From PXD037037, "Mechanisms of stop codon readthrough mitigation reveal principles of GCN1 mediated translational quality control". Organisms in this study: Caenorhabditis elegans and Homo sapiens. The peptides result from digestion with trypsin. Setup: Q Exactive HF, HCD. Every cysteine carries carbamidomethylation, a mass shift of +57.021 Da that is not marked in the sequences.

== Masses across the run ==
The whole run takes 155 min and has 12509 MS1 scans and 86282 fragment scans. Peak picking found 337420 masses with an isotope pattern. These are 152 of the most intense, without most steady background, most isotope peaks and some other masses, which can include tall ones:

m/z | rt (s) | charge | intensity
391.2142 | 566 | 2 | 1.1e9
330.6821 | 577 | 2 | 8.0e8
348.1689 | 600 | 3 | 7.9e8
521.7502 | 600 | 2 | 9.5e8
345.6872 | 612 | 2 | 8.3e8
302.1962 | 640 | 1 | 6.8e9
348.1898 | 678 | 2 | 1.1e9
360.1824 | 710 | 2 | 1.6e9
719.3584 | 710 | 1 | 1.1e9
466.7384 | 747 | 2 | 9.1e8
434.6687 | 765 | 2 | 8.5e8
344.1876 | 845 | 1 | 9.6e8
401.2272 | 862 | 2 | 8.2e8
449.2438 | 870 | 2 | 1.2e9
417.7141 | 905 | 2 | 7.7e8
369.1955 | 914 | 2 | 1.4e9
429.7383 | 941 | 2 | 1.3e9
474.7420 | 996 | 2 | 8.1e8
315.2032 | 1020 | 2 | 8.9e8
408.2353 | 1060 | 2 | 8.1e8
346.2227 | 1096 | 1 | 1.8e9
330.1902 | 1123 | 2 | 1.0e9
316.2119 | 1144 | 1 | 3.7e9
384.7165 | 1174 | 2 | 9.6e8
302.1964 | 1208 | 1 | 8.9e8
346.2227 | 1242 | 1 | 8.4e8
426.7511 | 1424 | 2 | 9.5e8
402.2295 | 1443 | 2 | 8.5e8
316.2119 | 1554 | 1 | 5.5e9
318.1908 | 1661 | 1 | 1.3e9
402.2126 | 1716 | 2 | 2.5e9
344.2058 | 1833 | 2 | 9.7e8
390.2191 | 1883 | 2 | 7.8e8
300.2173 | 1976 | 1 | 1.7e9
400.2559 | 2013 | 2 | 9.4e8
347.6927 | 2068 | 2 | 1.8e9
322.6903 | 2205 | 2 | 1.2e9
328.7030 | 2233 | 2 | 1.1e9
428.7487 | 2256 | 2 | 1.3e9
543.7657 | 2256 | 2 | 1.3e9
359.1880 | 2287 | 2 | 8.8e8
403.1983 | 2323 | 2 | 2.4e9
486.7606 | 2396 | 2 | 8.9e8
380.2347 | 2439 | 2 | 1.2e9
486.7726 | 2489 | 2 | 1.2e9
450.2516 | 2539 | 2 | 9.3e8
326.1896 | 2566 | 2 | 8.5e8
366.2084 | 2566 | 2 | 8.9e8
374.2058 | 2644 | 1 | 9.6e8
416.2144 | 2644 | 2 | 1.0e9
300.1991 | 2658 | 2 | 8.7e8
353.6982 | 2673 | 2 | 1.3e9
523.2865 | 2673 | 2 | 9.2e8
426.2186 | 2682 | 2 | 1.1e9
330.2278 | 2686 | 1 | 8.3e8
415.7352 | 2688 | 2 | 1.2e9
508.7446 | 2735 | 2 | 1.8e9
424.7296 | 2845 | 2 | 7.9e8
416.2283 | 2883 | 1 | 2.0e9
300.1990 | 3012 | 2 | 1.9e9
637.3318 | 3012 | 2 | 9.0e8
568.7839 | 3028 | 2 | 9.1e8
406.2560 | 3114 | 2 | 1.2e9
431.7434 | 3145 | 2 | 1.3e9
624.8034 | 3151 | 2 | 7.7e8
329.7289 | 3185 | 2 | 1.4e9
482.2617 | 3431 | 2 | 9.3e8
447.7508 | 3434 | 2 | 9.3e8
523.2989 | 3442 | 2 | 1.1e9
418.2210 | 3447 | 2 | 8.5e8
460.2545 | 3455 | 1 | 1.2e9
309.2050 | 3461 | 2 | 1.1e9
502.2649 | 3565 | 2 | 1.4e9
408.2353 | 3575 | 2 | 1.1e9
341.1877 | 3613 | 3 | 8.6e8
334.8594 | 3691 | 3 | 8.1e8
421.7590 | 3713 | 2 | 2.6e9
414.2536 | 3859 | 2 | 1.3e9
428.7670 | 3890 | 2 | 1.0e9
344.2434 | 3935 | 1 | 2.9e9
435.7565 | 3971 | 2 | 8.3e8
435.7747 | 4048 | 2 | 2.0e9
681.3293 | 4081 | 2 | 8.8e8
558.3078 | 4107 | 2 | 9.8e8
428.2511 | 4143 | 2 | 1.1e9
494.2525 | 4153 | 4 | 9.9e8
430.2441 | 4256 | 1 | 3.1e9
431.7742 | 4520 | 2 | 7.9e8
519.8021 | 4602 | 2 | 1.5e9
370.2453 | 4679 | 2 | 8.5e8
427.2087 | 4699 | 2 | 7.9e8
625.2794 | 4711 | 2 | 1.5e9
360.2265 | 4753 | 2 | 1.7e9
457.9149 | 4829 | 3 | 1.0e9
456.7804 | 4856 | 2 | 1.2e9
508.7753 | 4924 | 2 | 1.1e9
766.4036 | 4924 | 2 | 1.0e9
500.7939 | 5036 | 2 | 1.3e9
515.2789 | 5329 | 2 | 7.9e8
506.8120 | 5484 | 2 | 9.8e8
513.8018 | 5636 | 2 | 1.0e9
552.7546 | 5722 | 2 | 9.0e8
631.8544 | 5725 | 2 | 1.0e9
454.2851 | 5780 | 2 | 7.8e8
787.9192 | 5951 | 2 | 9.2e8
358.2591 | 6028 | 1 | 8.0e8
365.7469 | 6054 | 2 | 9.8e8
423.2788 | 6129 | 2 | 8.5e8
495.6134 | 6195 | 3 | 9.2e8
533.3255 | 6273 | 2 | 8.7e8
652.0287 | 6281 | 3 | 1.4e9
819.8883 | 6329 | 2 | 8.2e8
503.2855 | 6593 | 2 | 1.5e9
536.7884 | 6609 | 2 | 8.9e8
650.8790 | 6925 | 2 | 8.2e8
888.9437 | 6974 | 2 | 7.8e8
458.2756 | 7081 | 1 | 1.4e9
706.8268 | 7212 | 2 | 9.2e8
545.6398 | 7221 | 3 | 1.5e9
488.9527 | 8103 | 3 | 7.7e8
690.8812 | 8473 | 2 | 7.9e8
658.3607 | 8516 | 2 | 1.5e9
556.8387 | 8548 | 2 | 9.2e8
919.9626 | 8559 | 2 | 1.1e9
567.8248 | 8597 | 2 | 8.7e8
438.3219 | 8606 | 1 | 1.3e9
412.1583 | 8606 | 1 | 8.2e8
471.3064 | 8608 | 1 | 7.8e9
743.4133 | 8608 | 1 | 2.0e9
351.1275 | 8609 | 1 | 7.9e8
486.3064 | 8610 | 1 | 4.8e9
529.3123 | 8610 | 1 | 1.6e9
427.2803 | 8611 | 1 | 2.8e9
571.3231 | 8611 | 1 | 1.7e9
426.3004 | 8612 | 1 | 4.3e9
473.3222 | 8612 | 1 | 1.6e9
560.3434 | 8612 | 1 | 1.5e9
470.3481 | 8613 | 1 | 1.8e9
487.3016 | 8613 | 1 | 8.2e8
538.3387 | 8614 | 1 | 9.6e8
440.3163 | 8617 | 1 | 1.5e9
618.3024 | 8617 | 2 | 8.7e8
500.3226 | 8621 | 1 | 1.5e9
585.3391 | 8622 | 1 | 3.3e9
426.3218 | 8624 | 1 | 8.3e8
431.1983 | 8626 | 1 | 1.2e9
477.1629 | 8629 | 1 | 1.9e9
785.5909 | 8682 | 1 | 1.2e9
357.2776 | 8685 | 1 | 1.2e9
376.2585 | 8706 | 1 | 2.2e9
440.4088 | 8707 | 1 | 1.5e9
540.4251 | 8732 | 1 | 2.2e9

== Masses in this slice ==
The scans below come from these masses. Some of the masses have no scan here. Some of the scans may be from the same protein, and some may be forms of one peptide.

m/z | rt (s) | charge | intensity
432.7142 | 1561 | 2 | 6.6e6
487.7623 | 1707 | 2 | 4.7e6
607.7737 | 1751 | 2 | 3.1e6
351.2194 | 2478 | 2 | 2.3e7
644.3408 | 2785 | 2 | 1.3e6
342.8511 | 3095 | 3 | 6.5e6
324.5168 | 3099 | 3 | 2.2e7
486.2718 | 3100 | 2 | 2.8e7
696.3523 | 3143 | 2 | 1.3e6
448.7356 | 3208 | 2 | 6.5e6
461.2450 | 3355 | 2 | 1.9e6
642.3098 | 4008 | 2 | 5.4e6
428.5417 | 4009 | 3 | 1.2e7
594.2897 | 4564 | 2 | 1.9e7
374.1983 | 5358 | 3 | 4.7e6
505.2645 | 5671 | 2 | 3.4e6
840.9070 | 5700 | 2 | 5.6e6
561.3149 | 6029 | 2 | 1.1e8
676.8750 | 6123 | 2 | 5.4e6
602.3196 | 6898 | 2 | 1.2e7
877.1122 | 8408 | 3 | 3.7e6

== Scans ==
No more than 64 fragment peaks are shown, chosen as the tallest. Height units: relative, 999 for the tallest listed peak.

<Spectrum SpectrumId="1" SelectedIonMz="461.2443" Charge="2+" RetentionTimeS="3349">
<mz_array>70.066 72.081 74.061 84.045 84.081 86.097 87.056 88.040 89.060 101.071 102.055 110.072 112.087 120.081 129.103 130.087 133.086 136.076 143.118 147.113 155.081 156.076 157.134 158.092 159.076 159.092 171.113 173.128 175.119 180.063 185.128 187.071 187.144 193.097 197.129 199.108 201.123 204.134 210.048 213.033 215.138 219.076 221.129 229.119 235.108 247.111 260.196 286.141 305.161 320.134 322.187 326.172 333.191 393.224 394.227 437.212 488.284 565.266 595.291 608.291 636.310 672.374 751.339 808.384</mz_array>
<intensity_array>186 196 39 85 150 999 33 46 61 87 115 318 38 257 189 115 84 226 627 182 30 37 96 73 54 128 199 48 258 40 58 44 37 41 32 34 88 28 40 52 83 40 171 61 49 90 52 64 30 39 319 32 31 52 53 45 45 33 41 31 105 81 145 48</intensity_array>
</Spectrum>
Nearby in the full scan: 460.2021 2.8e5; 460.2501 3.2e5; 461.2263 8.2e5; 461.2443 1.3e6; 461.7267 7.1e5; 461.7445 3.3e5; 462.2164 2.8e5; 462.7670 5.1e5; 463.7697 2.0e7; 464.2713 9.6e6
Fragment matches:
  175.12 y1 +R
  322.19 y2 +F
  393.22 y3 +A
  201.12 b2 +LS
  158.09 y1-NH3
  305.16 y2-NH3
  173.13 a2
  72.08 imm. V
  86.10 imm. L/I
  87.06 imm. N
  88.04 imm. D
  112.09 imm. R-NH3
  120.08 imm. F
Proposed peptide: LSVDNAFR, 0.60
Protein: Microtubule-actin cross-linking factor 1, isoforms 1/2/3/4/5 (MACF1, Q9UPN3, Homo sapiens), if the peptide is right
Further peaks fit a co-eluting peptide: GLDAQDFR (2+), giving b2 171.11, b3 286.14, y3 437.21, y5 636.31, y6 751.34

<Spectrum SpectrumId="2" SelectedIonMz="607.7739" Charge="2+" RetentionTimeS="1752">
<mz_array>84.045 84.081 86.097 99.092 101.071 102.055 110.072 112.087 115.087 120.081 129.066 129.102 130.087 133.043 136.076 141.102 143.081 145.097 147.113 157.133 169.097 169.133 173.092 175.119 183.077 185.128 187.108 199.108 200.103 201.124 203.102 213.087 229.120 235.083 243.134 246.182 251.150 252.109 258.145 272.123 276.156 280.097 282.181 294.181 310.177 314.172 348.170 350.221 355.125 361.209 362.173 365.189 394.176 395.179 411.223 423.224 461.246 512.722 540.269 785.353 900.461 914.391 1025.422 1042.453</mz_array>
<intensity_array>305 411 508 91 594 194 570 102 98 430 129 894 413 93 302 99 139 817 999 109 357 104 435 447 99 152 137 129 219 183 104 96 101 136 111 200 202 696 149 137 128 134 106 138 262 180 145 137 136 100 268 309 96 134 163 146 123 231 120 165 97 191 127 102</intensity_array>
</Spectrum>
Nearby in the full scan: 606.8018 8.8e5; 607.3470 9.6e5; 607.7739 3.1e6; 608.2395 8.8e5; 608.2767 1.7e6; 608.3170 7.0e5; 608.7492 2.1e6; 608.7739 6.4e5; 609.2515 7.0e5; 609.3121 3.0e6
Fragment matches:
  147.11 y1 +K
  310.18 y2 +Y
  411.22 y3 +T
  540.27 y4 +E
  785.35 y6 +NM
  914.39 y7 +E
  1042.45 y8 +Q
  173.09 b2 +TA
  129.10 y1-H2O
  130.09 y1-NH3
  1025.42 y8-NH3
  512.72 y8-H2O++
  145.10 a2
  84.05 imm. E-H2O
  84.08 imm. K-NH3
  101.07 imm. Q
  102.06 imm. E
  136.08 imm. Y
Proposed peptide: TAQENMETYK, 0.99
Protein: Alpha-catenin-like protein hmp-1 (hmp-1, P90947)

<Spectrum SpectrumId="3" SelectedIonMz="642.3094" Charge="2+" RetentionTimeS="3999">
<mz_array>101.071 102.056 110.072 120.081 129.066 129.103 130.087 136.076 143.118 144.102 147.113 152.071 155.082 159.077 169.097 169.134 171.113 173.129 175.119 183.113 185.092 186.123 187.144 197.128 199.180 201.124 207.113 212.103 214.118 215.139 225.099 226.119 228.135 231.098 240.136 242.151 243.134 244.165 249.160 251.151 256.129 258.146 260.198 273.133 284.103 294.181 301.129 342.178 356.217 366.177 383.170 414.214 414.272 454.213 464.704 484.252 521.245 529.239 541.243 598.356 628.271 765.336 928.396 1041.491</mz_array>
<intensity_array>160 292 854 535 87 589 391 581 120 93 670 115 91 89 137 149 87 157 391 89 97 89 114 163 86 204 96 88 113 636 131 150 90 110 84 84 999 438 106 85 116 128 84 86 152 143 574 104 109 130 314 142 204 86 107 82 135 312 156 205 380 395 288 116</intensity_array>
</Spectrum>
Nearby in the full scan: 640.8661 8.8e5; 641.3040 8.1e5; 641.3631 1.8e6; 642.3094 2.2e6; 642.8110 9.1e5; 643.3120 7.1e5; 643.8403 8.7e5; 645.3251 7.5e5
Fragment matches:
  147.11 y1 +K
  294.18 y2 +F
  454.21 y3 +C
  541.24 y4 +S
  628.27 y5 +S
  765.34 y6 +H
  383.17 y6++
  928.40 y7 +Y
  464.70 y7++
  1041.49 y8 +L
  521.25 y8++
  243.13 b2 +LE
  356.22 b3 +L
  129.10 y1-H2O
  130.09 y1-NH3
  215.14 a2
  225.10 internal-HS
  273.13 internal-YH-CO
  301.13 internal-YH
  414.21 internal-LYH
  102.06 imm. E
  110.07 imm. H
  120.08 imm. F
  136.08 imm. Y
Proposed peptide: LELYHSSCFK, 0.99
Protein: DUF19 domain-containing protein (CELE_F54F7.3, Q20790)

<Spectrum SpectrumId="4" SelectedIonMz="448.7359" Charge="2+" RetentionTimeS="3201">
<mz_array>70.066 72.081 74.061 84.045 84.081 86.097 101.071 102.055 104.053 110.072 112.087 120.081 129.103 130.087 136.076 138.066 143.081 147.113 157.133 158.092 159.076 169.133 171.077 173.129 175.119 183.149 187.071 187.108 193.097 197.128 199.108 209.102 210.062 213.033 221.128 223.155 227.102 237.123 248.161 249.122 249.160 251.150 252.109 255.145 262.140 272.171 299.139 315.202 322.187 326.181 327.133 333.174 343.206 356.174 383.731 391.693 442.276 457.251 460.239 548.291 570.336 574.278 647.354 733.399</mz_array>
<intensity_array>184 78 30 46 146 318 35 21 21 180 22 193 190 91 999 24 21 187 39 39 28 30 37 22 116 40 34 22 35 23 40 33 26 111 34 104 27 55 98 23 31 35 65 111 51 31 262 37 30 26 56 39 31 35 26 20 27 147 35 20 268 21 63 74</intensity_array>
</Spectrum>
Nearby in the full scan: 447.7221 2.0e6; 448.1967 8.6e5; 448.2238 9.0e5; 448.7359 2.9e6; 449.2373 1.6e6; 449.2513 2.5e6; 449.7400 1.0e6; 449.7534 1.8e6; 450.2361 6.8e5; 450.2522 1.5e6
Fragment matches:
  175.12 y1 +R
  272.17 y2 +P
  343.21 y3 +A
  457.25 y4 +N
  570.34 y5 +I
  733.40 y6 +Y
  327.13 b2 +YY
  158.09 y1-NH3
  255.15 y2-NH3
  326.18 y3-NH3
  299.14 a2
  70.07 imm. P
  86.10 imm. L/I
  112.09 imm. R-NH3
  136.08 imm. Y
Proposed peptide: YYINAPR, 0.99
Protein: UDP-galactose translocator 1 (ugtp-1, Q02334)

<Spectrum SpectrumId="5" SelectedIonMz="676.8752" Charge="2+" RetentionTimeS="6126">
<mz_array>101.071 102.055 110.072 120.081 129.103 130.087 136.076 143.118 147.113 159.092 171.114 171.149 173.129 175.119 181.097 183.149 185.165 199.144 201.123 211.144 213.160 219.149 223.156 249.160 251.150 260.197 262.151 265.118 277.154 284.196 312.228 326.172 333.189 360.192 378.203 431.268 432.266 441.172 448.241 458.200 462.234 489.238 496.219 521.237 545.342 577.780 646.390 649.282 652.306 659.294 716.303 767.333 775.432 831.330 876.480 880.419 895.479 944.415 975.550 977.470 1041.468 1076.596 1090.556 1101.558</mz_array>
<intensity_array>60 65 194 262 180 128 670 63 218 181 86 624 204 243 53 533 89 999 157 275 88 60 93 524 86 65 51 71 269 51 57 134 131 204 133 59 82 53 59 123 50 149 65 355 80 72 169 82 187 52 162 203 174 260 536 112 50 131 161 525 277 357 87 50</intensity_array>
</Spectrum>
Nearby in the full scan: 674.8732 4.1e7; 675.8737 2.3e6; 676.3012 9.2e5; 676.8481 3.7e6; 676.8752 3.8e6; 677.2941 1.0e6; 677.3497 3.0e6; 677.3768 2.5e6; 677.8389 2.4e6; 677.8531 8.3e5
Fragment matches:
  175.12 y1 +R
  262.15 y2 +S
  333.19 y3 +A
  545.34 y5 +LV
  646.39 y6 +T
  775.43 y7 +E
  876.48 y8 +T
  975.55 y9 +V
  1076.60 y10 +T
  277.15 b2 +LY
  378.20 b3 +T
  360.19 b3-H2O
  249.16 a2
  284.20 internal-LVA
  102.06 imm. E
  136.08 imm. Y
Proposed peptide: LYTVTETLVASR, 0.99
Protein: PX domain-containing protein (snx-1, Q9GYJ9)

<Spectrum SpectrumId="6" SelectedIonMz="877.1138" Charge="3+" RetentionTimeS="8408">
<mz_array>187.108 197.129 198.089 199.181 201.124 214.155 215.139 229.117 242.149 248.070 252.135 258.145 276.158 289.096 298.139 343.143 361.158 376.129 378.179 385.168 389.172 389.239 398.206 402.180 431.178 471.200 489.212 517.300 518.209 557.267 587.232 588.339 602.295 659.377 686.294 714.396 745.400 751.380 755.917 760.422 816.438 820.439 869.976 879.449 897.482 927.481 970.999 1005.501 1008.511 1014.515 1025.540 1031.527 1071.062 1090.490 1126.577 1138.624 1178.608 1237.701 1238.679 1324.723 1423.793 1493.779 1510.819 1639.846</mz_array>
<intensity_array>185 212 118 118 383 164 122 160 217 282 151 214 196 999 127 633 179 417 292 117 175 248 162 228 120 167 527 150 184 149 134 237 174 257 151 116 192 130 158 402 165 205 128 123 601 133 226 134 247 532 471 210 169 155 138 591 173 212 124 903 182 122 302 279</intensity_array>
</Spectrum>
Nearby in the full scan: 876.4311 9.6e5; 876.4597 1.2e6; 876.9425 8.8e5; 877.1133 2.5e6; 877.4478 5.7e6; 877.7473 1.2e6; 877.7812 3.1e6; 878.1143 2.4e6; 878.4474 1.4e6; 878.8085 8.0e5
Fragment matches:
  276.16 y2 +EK
  389.24 y3 +L
  517.30 y4 +Q
  588.34 y5 +A
  659.38 y6 +A
  760.42 y7 +T
  897.48 y8 +H
  1025.54 y9 +Q
  1138.62 y10 +I
  1237.70 y11 +V
  1324.72 y12 +S
  1423.79 y13 +V
  1510.82 y14 +S
  755.92 y14++
  1639.85 y15 +E
  820.44 y15++
  869.98 y16++ +V
  927.48 y17++ +D
  971.00 y18++ +S
  1014.52 y19++ +S
  1071.06 y20++ +L
  201.12 b2 +LS
  361.16 b3 +C
  489.21 b4 +Q
  602.30 b5 +L
  258.15 y2-H2O
  1008.51 y9-NH3
  1493.78 y14-NH3
  1005.50 y19-H2O++
  1126.58 y21-NH3++
  343.14 b3-H2O
  471.20 b4-H2O
  187.11 internal-SV
  214.16 internal-QL-CO
  229.12 internal-VE
  242.15 internal-QL
  248.07 internal-SC
  289.10 internal-CQ
  376.13 internal-SCQ
  402.18 internal-CQL
  431.18 internal-SDVE
Proposed peptide: LSCQLSSDVESVSVIQHTAAQLEK, 0.99
Protein: Alpha-catenin-like protein hmp-1 (hmp-1, P90947)

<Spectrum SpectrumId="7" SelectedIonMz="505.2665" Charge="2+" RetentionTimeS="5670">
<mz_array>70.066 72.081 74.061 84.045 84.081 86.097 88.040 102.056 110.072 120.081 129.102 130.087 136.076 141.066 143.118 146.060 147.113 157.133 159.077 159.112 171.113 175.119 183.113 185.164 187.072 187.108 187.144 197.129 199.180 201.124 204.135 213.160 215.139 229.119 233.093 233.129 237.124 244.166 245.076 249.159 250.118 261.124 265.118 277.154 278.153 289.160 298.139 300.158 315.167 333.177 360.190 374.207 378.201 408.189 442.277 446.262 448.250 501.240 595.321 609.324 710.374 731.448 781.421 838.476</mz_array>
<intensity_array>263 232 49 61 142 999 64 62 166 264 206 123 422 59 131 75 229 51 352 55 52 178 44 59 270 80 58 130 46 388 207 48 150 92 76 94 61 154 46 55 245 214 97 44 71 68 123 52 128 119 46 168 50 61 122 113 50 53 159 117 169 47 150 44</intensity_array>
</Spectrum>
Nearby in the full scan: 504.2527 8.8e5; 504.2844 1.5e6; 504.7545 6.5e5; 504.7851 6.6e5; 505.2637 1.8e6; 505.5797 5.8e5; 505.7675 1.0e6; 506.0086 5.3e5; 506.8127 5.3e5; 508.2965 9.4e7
Fragment matches:
  147.11 y1 +K
  204.14 y2 +G
  333.18 y3 +E
  446.26 y4 +L
  609.32 y5 +Y
  710.37 y6 +T
  187.07 b2 +DA
  300.16 b3 +L
  129.10 y1-H2O
  130.09 y1-NH3
  187.11 y2-NH3
  315.17 y3-H2O
  88.04 a1
  159.08 a2
  360.19 internal-LTY-H2O
  378.20 internal-LTY
  74.06 imm. T
  84.05 imm. E-H2O
  84.08 imm. K-NH3
  86.10 imm. L/I
  102.06 imm. E
  136.08 imm. Y
Proposed peptide: DALTYLEGK, 0.99
Protein: Cell death protein 4 (ced-4, P30429)

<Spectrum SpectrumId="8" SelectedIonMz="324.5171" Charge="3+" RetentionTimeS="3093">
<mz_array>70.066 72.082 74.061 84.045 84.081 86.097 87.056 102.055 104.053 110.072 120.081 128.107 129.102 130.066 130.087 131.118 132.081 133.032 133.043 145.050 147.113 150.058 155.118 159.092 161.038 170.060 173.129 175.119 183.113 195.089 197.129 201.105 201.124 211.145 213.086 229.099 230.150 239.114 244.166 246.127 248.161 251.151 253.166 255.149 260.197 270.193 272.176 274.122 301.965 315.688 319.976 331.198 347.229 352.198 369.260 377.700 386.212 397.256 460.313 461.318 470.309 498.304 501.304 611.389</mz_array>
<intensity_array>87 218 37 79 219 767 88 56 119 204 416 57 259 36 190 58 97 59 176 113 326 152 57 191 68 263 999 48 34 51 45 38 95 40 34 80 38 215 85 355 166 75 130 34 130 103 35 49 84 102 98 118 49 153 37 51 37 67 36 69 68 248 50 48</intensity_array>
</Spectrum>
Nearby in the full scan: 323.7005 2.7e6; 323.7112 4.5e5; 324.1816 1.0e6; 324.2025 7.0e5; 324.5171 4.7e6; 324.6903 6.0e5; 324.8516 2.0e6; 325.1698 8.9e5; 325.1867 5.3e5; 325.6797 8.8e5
Fragment matches:
  147.11 y1 +K
  74.06 y1++
  260.20 y2 +L
  397.26 y3 +H
  498.30 y4 +T
  611.39 y5 +I
  386.21 y6++ +C
  201.12 b2 +SL
  129.10 y1-H2O
  130.09 y1-NH3
  377.70 y6-NH3++
  183.11 b2-H2O
  173.13 a2
  352.20 internal-ITH
  84.08 imm. K-NH3
  86.10 imm. L/I
  110.07 imm. H
  133.04 imm. C(cam)
Proposed peptide: SLCITHLK, 0.99
Protein: DUF19 domain-containing protein (CELE_F54F7.3, Q20790)

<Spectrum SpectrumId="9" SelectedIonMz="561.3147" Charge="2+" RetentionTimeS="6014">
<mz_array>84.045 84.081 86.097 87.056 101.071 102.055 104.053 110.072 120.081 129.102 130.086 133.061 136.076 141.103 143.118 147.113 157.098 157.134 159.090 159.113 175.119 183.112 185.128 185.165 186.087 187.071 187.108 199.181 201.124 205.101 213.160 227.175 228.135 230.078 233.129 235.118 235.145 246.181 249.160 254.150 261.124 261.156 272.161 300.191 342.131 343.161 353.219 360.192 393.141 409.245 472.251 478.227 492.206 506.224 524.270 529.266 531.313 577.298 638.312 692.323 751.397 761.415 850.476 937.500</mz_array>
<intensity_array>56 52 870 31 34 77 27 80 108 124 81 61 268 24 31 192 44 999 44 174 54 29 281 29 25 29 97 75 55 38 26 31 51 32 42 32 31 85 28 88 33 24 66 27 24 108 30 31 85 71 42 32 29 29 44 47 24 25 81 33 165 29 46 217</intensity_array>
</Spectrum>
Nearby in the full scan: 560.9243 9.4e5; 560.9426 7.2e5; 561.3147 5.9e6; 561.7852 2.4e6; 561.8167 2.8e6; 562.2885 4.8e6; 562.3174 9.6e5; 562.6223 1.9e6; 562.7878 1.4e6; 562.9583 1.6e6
Fragment matches:
  147.11 y1 +K
  246.18 y2 +V
  409.25 y3 +Y
  524.27 y4 +D
  638.31 y5 +N
  751.40 y6 +L
  850.48 y7 +V
  937.50 y8 +S
  185.13 b2 +AI
  272.16 b3 +S
  129.10 y1-H2O
  130.09 y1-NH3
  254.15 b3-H2O
  353.22 b4-H2O
  157.13 a2
  159.11 internal-SV-CO
  183.11 internal-IS-H2O
  185.17 internal-VL-CO
  187.11 internal-SV
  201.12 internal-IS
  213.16 internal-VL
  228.14 internal-LN
  230.08 internal-ND
  300.19 internal-ISV
  343.16 internal-LND
  393.14 internal-NDY
  492.21 internal-NDYV
  506.22 internal-LNDY
  84.08 imm. K-NH3
  86.10 imm. L/I
  87.06 imm. N
  136.08 imm. Y
Proposed peptide: AISVLNDYVK, 0.99
Protein: DUF19 domain-containing protein (CELE_F54F7.3, Q20790)

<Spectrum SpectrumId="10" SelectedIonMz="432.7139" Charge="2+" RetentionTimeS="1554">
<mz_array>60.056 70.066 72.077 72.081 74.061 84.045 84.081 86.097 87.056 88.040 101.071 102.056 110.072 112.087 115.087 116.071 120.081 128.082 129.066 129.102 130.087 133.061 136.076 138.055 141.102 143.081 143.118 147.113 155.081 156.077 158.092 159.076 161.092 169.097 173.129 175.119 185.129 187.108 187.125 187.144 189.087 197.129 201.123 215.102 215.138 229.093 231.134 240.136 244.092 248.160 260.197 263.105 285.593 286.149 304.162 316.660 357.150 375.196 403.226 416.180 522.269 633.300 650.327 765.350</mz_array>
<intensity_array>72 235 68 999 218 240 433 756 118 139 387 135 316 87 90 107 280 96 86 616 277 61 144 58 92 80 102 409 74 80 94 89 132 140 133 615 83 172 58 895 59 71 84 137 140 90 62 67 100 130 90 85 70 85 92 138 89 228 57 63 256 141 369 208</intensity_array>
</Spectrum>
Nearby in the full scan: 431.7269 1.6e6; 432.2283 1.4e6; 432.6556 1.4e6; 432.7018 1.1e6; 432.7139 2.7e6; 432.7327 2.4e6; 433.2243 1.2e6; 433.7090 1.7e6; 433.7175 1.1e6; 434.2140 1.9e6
Fragment matches:
  175.12 y1 +R
  304.16 y2 +E
  375.20 y3 +A
  522.27 y4 +F
  650.33 y5 +Q
  765.35 y6 +D
  215.10 b2 +VD
  158.09 y1-NH3
  286.15 y2-H2O
  633.30 y5-NH3
  316.66 y5-H2O++
  187.11 a2
  72.08 imm. V
  84.05 imm. E-H2O
  88.04 imm. D
  101.07 imm. Q
  102.06 imm. E
  112.09 imm. R-NH3
  120.08 imm. F
Proposed peptide: VDQFAER, 0.99
Protein: Alpha-catenin-like protein hmp-1 (hmp-1, P90947)

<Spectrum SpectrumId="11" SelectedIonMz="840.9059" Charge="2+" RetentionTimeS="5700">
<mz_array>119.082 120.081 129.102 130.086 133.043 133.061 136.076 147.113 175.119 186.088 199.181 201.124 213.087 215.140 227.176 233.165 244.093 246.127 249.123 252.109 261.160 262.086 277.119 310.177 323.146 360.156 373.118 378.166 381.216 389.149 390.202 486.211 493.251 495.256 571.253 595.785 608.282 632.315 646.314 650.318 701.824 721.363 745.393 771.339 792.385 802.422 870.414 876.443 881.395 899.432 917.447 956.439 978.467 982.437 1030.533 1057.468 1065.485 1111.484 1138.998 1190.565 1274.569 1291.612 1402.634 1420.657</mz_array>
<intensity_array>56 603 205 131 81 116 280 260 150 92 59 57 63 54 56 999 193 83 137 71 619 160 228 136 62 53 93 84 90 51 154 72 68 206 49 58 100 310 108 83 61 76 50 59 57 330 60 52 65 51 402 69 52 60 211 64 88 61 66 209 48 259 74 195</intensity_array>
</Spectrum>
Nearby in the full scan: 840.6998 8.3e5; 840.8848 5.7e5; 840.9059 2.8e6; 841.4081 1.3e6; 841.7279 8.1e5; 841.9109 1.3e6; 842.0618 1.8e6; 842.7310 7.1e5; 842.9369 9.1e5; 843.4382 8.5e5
Fragment matches:
  147.11 y1 +K
  310.18 y2 +Y
  381.22 y3 +A
  495.26 y4 +N
  632.32 y5 +H
  745.39 y6 +L
  802.42 y7 +G
  917.45 y8 +D
  1030.53 y9 +I
  1190.57 y10 +C
  595.79 y10++
  1291.61 y11 +T
  646.31 y11++
  1420.66 y12 +E
  261.16 b2 +IF
  390.20 b3 +E
  129.10 y1-H2O
  130.09 y1-NH3
  899.43 y8-H2O
  1402.63 y12-H2O
  701.82 y12-H2O++
  233.17 a2
  186.09 internal-NA
  249.12 internal-FE-CO
  252.11 internal-HN
  262.09 internal-TC
  277.12 internal-FE
  323.15 internal-HNA
  360.16 internal-FET-H2O
  378.17 internal-FET
  389.15 internal-CID
  486.21 internal-HNAY
  120.08 imm. F
  133.04 imm. C(cam)
  136.08 imm. Y
Proposed peptide: IFETCIDGLHNAYK, 0.99
Protein: DUF19 domain-containing protein (CELE_F54F7.3, Q20790)

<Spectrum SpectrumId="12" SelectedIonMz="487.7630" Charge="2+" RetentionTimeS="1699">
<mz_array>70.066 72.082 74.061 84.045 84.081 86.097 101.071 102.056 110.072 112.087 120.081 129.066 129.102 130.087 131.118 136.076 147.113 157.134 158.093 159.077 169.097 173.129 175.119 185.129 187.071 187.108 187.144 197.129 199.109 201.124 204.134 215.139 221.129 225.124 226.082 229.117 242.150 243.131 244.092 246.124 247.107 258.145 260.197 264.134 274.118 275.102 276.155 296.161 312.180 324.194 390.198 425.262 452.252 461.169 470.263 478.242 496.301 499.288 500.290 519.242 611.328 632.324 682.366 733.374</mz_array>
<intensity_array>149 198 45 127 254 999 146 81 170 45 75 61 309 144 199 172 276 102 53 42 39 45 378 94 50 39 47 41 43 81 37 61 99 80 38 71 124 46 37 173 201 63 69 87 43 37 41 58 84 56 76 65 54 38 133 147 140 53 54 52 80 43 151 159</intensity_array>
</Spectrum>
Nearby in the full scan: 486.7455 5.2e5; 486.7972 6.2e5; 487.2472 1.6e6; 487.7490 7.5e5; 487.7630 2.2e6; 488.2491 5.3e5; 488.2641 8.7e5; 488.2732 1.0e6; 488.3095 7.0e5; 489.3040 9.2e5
Fragment matches:
  147.11 y1 +K
  276.16 y2 +E
  390.20 y3 +N
  519.24 y4 +E
  632.32 y5 +L
  733.37 y6 +T
  242.15 b2 +LQ
  129.10 y1-H2O
  130.09 y1-NH3
  258.15 y2-H2O
  225.12 b2-NH3
  74.06 imm. T
  84.05 imm. E-H2O
  84.08 imm. K-NH3
  86.10 imm. L/I
  101.07 imm. Q
  102.06 imm. E
Proposed peptide: LQTLENEK, 0.99
Protein: Structural maintenance of chromosomes protein 3 (smc-3, B2FDA8)

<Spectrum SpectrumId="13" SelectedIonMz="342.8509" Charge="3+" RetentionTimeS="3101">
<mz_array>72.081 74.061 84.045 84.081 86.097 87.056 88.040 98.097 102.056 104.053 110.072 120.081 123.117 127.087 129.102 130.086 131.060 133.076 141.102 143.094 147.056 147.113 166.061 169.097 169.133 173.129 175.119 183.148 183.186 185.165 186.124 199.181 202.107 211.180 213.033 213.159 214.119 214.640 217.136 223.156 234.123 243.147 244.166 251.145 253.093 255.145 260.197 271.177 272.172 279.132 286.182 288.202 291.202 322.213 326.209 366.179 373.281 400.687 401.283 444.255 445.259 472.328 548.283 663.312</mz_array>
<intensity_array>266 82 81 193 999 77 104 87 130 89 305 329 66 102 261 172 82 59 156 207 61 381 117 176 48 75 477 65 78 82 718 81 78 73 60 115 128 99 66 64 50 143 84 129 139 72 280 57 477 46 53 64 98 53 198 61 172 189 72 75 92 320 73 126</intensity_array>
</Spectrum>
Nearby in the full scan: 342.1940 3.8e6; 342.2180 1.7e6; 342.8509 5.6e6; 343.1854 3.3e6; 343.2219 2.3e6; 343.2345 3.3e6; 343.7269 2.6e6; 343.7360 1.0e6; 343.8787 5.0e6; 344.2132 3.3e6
Fragment matches:
  175.12 y1 +R
  272.17 y2 +P
  548.28 y4 +FE
  663.31 y5 +D
  400.69 y6++ +H
  255.15 y2-NH3
  199.18 a2
  366.18 internal-IHD
  84.05 imm. E-H2O
  86.10 imm. L/I
  88.04 imm. D
  102.06 imm. E
  110.07 imm. H
  120.08 imm. F
Proposed peptide: LIHDFEPR, 0.99
Protein: Cell death protein 4 (ced-4, P30429)

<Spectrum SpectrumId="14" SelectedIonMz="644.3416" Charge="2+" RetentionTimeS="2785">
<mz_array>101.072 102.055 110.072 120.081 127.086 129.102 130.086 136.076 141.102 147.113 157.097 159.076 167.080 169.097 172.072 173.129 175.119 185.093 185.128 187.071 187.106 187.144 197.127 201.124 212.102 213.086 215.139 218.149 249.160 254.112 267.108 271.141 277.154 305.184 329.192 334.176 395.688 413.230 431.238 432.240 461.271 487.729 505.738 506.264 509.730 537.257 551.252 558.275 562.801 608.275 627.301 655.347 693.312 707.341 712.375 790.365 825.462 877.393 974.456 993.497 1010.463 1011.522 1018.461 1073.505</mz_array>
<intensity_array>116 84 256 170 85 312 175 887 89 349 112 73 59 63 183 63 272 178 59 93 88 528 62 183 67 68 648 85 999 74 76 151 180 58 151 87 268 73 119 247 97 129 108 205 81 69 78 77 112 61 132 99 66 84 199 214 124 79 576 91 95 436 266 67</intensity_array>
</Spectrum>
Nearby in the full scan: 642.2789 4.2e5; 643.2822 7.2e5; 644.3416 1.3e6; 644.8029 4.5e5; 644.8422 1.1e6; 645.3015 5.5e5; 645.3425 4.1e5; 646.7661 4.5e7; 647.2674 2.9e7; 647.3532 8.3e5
Fragment matches: -
Proposed peptide: none found

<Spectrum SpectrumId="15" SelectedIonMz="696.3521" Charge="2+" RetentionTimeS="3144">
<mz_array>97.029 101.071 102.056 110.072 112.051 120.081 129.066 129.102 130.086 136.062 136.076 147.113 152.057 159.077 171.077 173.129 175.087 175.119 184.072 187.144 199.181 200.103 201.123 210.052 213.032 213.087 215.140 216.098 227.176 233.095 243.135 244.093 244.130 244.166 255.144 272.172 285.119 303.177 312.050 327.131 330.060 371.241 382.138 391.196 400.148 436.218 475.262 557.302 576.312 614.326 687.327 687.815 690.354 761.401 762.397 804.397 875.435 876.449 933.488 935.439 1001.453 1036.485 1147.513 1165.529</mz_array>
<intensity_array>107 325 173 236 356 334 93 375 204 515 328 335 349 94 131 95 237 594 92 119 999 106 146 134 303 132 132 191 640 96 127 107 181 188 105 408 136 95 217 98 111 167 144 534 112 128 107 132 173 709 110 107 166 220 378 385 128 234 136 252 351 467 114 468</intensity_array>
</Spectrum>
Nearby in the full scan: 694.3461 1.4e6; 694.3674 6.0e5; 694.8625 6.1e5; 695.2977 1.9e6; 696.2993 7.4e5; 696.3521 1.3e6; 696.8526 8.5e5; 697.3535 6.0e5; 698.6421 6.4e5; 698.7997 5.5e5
Fragment matches:
  175.12 y1 +R
  303.18 y2 +Q
  475.26 y4 +TA
  576.31 y5 +T
  690.35 y6 +N
  804.40 y7 +N
  935.44 y8 +M
  1036.49 y9 +T
  1165.53 y10 +E
  227.18 b2 +LL
  1147.51 y10-H2O
  1001.45 b9-NH3
  199.18 a2
  101.07 imm. Q
  102.06 imm. E
Proposed peptide: LLETMNNTTAQR, 0.99
Protein: Biogenesis of lysosome-related organelles complex 1 subunit 2 (blos-2, Q95XD3)

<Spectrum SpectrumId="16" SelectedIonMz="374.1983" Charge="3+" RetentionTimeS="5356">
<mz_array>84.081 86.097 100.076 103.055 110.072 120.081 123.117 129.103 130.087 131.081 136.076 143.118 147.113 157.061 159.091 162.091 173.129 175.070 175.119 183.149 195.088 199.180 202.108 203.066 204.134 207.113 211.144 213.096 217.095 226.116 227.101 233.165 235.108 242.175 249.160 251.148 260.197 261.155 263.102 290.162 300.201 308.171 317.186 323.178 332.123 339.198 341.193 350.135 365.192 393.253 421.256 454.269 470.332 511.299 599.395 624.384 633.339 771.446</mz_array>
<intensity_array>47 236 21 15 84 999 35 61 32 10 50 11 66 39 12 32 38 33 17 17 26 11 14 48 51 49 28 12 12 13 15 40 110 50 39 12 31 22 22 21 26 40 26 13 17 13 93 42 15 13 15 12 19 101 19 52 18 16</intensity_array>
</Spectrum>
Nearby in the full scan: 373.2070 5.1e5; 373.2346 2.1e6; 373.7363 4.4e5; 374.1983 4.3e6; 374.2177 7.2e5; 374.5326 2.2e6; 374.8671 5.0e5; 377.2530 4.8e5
Fragment matches:
  147.11 y1 +K
  204.13 y2 +G
  341.19 y3 +H
  511.30 y5 +GL
  624.38 y6 +L
  771.45 y7 +F
  235.11 b2 +FS
  350.14 b3 +D
  129.10 y1-H2O
  130.09 y1-NH3
  217.10 b2-H2O
  332.12 b3-H2O
  207.11 a2
  175.07 internal-SD-CO
  195.09 internal-HG
  203.07 internal-SD
  251.15 internal-LH
  263.10 internal-DF
  308.17 internal-GLH
  365.19 internal-GLHG
  421.26 internal-LGLH
  84.08 imm. K-NH3
  86.10 imm. L/I
  110.07 imm. H
  120.08 imm. F
Proposed peptide: FSDFLGLHGK, 0.99
Protein: PX domain-containing protein (snx-1, Q9GYJ9)

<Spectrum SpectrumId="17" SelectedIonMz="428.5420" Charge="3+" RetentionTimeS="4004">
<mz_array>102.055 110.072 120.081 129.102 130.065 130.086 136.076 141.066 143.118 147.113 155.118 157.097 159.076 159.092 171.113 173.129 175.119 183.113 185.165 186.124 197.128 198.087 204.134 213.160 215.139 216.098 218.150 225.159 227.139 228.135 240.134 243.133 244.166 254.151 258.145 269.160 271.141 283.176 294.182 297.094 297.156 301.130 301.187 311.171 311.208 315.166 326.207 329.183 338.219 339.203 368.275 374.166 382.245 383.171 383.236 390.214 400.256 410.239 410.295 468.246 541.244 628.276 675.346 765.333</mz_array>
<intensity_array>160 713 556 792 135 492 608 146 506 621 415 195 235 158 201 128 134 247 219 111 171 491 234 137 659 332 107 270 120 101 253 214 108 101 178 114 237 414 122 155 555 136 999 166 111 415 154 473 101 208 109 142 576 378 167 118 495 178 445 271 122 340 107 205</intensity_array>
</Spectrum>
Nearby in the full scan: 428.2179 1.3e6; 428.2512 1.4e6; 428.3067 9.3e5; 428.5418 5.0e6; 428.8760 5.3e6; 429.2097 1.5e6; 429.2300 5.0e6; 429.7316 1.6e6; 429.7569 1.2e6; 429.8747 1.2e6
Same neutral mass as scan 3, in a different charge state and at about the same time. Shared peaks include that scan's b2, y1, y2, y4, y5, y6 and y6++.
Fragment matches:
  147.11 y1 +K
  294.18 y2 +F
  541.24 y4 +SC
  628.28 y5 +S
  765.33 y6 +H
  383.17 y6++
  243.13 b2 +LE
  129.10 y1-H2O
  130.09 y1-NH3
  374.17 y6-H2O++
  215.14 a2
  102.06 imm. E
  110.07 imm. H
  120.08 imm. F
  136.08 imm. Y
Proposed peptide: LELYHSSCFK, 0.99
Protein: DUF19 domain-containing protein (CELE_F54F7.3, Q20790)

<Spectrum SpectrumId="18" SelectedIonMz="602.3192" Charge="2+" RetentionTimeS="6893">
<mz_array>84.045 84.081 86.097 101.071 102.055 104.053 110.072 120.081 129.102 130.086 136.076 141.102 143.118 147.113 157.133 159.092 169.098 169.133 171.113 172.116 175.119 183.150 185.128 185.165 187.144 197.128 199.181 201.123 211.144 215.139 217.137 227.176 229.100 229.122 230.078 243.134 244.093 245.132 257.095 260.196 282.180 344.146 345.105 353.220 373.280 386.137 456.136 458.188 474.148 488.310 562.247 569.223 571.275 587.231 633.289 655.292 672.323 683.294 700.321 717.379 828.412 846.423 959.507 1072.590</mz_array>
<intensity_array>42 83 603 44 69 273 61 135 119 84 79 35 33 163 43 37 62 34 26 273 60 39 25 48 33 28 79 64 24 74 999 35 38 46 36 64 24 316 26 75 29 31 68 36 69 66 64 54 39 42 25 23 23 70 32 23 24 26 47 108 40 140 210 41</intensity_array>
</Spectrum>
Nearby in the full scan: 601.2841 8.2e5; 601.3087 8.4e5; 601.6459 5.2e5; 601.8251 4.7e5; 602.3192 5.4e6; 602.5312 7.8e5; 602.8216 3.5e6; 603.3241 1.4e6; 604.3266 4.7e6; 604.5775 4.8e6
Fragment matches:
  147.11 y1 +K
  260.20 y2 +L
  373.28 y3 +L
  488.31 y4 +D
  717.38 y6 +ND
  846.42 y7 +E
  959.51 y8 +L
  1072.59 y9 +L
  245.13 b2 +ML
  129.10 y1-H2O
  130.09 y1-NH3
  828.41 y7-H2O
  217.14 a2
  199.18 internal-LL-CO
  215.14 internal-LE-CO
  227.18 internal-LL
  230.08 internal-ND
  243.13 internal-LE
  244.09 internal-EN
  344.15 internal-DDL
  345.11 internal-NDD
  458.19 internal-NDDL
  474.15 internal-ENDD
  84.05 imm. E-H2O
  84.08 imm. K-NH3
  86.10 imm. L/I
  102.06 imm. E
  104.05 imm. M
Proposed peptide: MLLENDDLLK, 0.99
Protein: F-actin-capping protein subunit alpha (cap-1, P34685)

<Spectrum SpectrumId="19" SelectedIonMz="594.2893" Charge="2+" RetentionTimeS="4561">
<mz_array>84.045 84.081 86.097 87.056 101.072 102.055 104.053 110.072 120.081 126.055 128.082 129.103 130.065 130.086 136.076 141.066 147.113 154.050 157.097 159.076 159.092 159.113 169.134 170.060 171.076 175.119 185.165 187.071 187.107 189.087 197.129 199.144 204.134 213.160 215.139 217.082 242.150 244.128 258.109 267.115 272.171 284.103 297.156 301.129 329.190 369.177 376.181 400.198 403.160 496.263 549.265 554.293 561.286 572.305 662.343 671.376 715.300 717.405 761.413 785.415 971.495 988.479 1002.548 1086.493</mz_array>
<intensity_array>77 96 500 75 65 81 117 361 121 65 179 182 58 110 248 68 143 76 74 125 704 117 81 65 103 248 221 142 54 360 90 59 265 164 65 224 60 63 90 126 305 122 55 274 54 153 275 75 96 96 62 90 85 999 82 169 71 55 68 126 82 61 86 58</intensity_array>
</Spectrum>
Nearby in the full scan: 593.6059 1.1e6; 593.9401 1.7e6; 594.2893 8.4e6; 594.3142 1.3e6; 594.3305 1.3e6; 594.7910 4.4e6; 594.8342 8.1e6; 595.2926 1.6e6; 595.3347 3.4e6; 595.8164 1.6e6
Fragment matches:
  147.11 y1 +K
  204.13 y2 +G
  376.18 y4 +GD
  572.31 y6 +PV
  671.38 y7 +V
  785.42 y8 +N
  971.50 y9 +W
  217.08 b2 +SE
  403.16 b3 +W
  129.10 y1-H2O
  130.09 y1-NH3
  187.11 y2-NH3
  554.29 y6-H2O
  189.09 a2
  369.18 internal-PVGD
  400.20 internal-WNV
  84.05 imm. E-H2O
  84.08 imm. K-NH3
  87.06 imm. N
  102.06 imm. E
  159.09 imm. W
Proposed peptide: SEWNVPVGDGK, 0.99
Protein: F-actin-capping protein subunit alpha (cap-1, P34685)
Further peaks fit a co-eluting peptide: SVGAIVITGSER (2+), giving y1 175.12, b3 244.13, y5 549.27, y6 662.34, y7 761.41

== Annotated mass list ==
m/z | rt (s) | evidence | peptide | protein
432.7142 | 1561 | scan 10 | VDQFAER | hmp-1
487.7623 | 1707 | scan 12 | LQTLENEK | smc-3
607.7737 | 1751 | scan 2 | TAQENMETYK | hmp-1
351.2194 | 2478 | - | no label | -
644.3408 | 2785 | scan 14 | no label | -
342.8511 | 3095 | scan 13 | LIHDFEPR | ced-4
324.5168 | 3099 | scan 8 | SLCITHLK | DUF19 domain-containing protein (Q20790)
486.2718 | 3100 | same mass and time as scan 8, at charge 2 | SLCITHLK | DUF19 domain-containing protein (Q20790)
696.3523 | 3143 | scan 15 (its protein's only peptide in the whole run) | LLETMNNTTAQR | blos-2 (rests on one peptide)
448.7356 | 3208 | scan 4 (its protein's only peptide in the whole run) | YYINAPR | ugtp-1 (rests on one peptide)
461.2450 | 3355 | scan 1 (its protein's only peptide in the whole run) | LSVDNAFR (uncertain) | MACF1, if the peptide is right (rests on one peptide)
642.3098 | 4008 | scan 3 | LELYHSSCFK | DUF19 domain-containing protein (Q20790)
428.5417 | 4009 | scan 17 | LELYHSSCFK | DUF19 domain-containing protein (Q20790)
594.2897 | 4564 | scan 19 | SEWNVPVGDGK | cap-1
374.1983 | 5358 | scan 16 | FSDFLGLHGK | snx-1
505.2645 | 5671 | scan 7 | DALTYLEGK | ced-4
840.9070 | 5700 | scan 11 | IFETCIDGLHNAYK | DUF19 domain-containing protein (Q20790)
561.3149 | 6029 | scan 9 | AISVLNDYVK | DUF19 domain-containing protein (Q20790)
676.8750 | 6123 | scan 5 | LYTVTETLVASR | snx-1
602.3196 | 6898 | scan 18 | MLLENDDLLK | cap-1
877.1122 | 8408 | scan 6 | LSCQLSSDVESVSVIQHTAAQLEK | hmp-1

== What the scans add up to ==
- Scans 2, 6 and 10: 3 peptides of Alpha-catenin-like protein hmp-1 (hmp-1, P90947). These scans cover residues 430-453, 473-482 and 587-593 of its 927 residues.
- Scans 3, 8, 9, 11 and 17: 4 peptides of DUF19 domain-containing protein (CELE_F54F7.3, Q20790). These scans cover residues 40-61, 81-90 and 150-159 of its 189 residues.
- Scans 5 and 16: 2 peptides of PX domain-containing protein (snx-1, Q9GYJ9). These scans cover residues 133-142 and 273-284 of its 472 residues.
- Scans 7 and 13: 2 peptides of Cell death protein 4 (ced-4, P30429). These scans cover residues 17-33 of its 549 residues.
- Scans 18 and 19: 2 peptides of F-actin-capping protein subunit alpha (cap-1, P34685). These scans cover residues 34-43 and 169-179 of its 282 residues.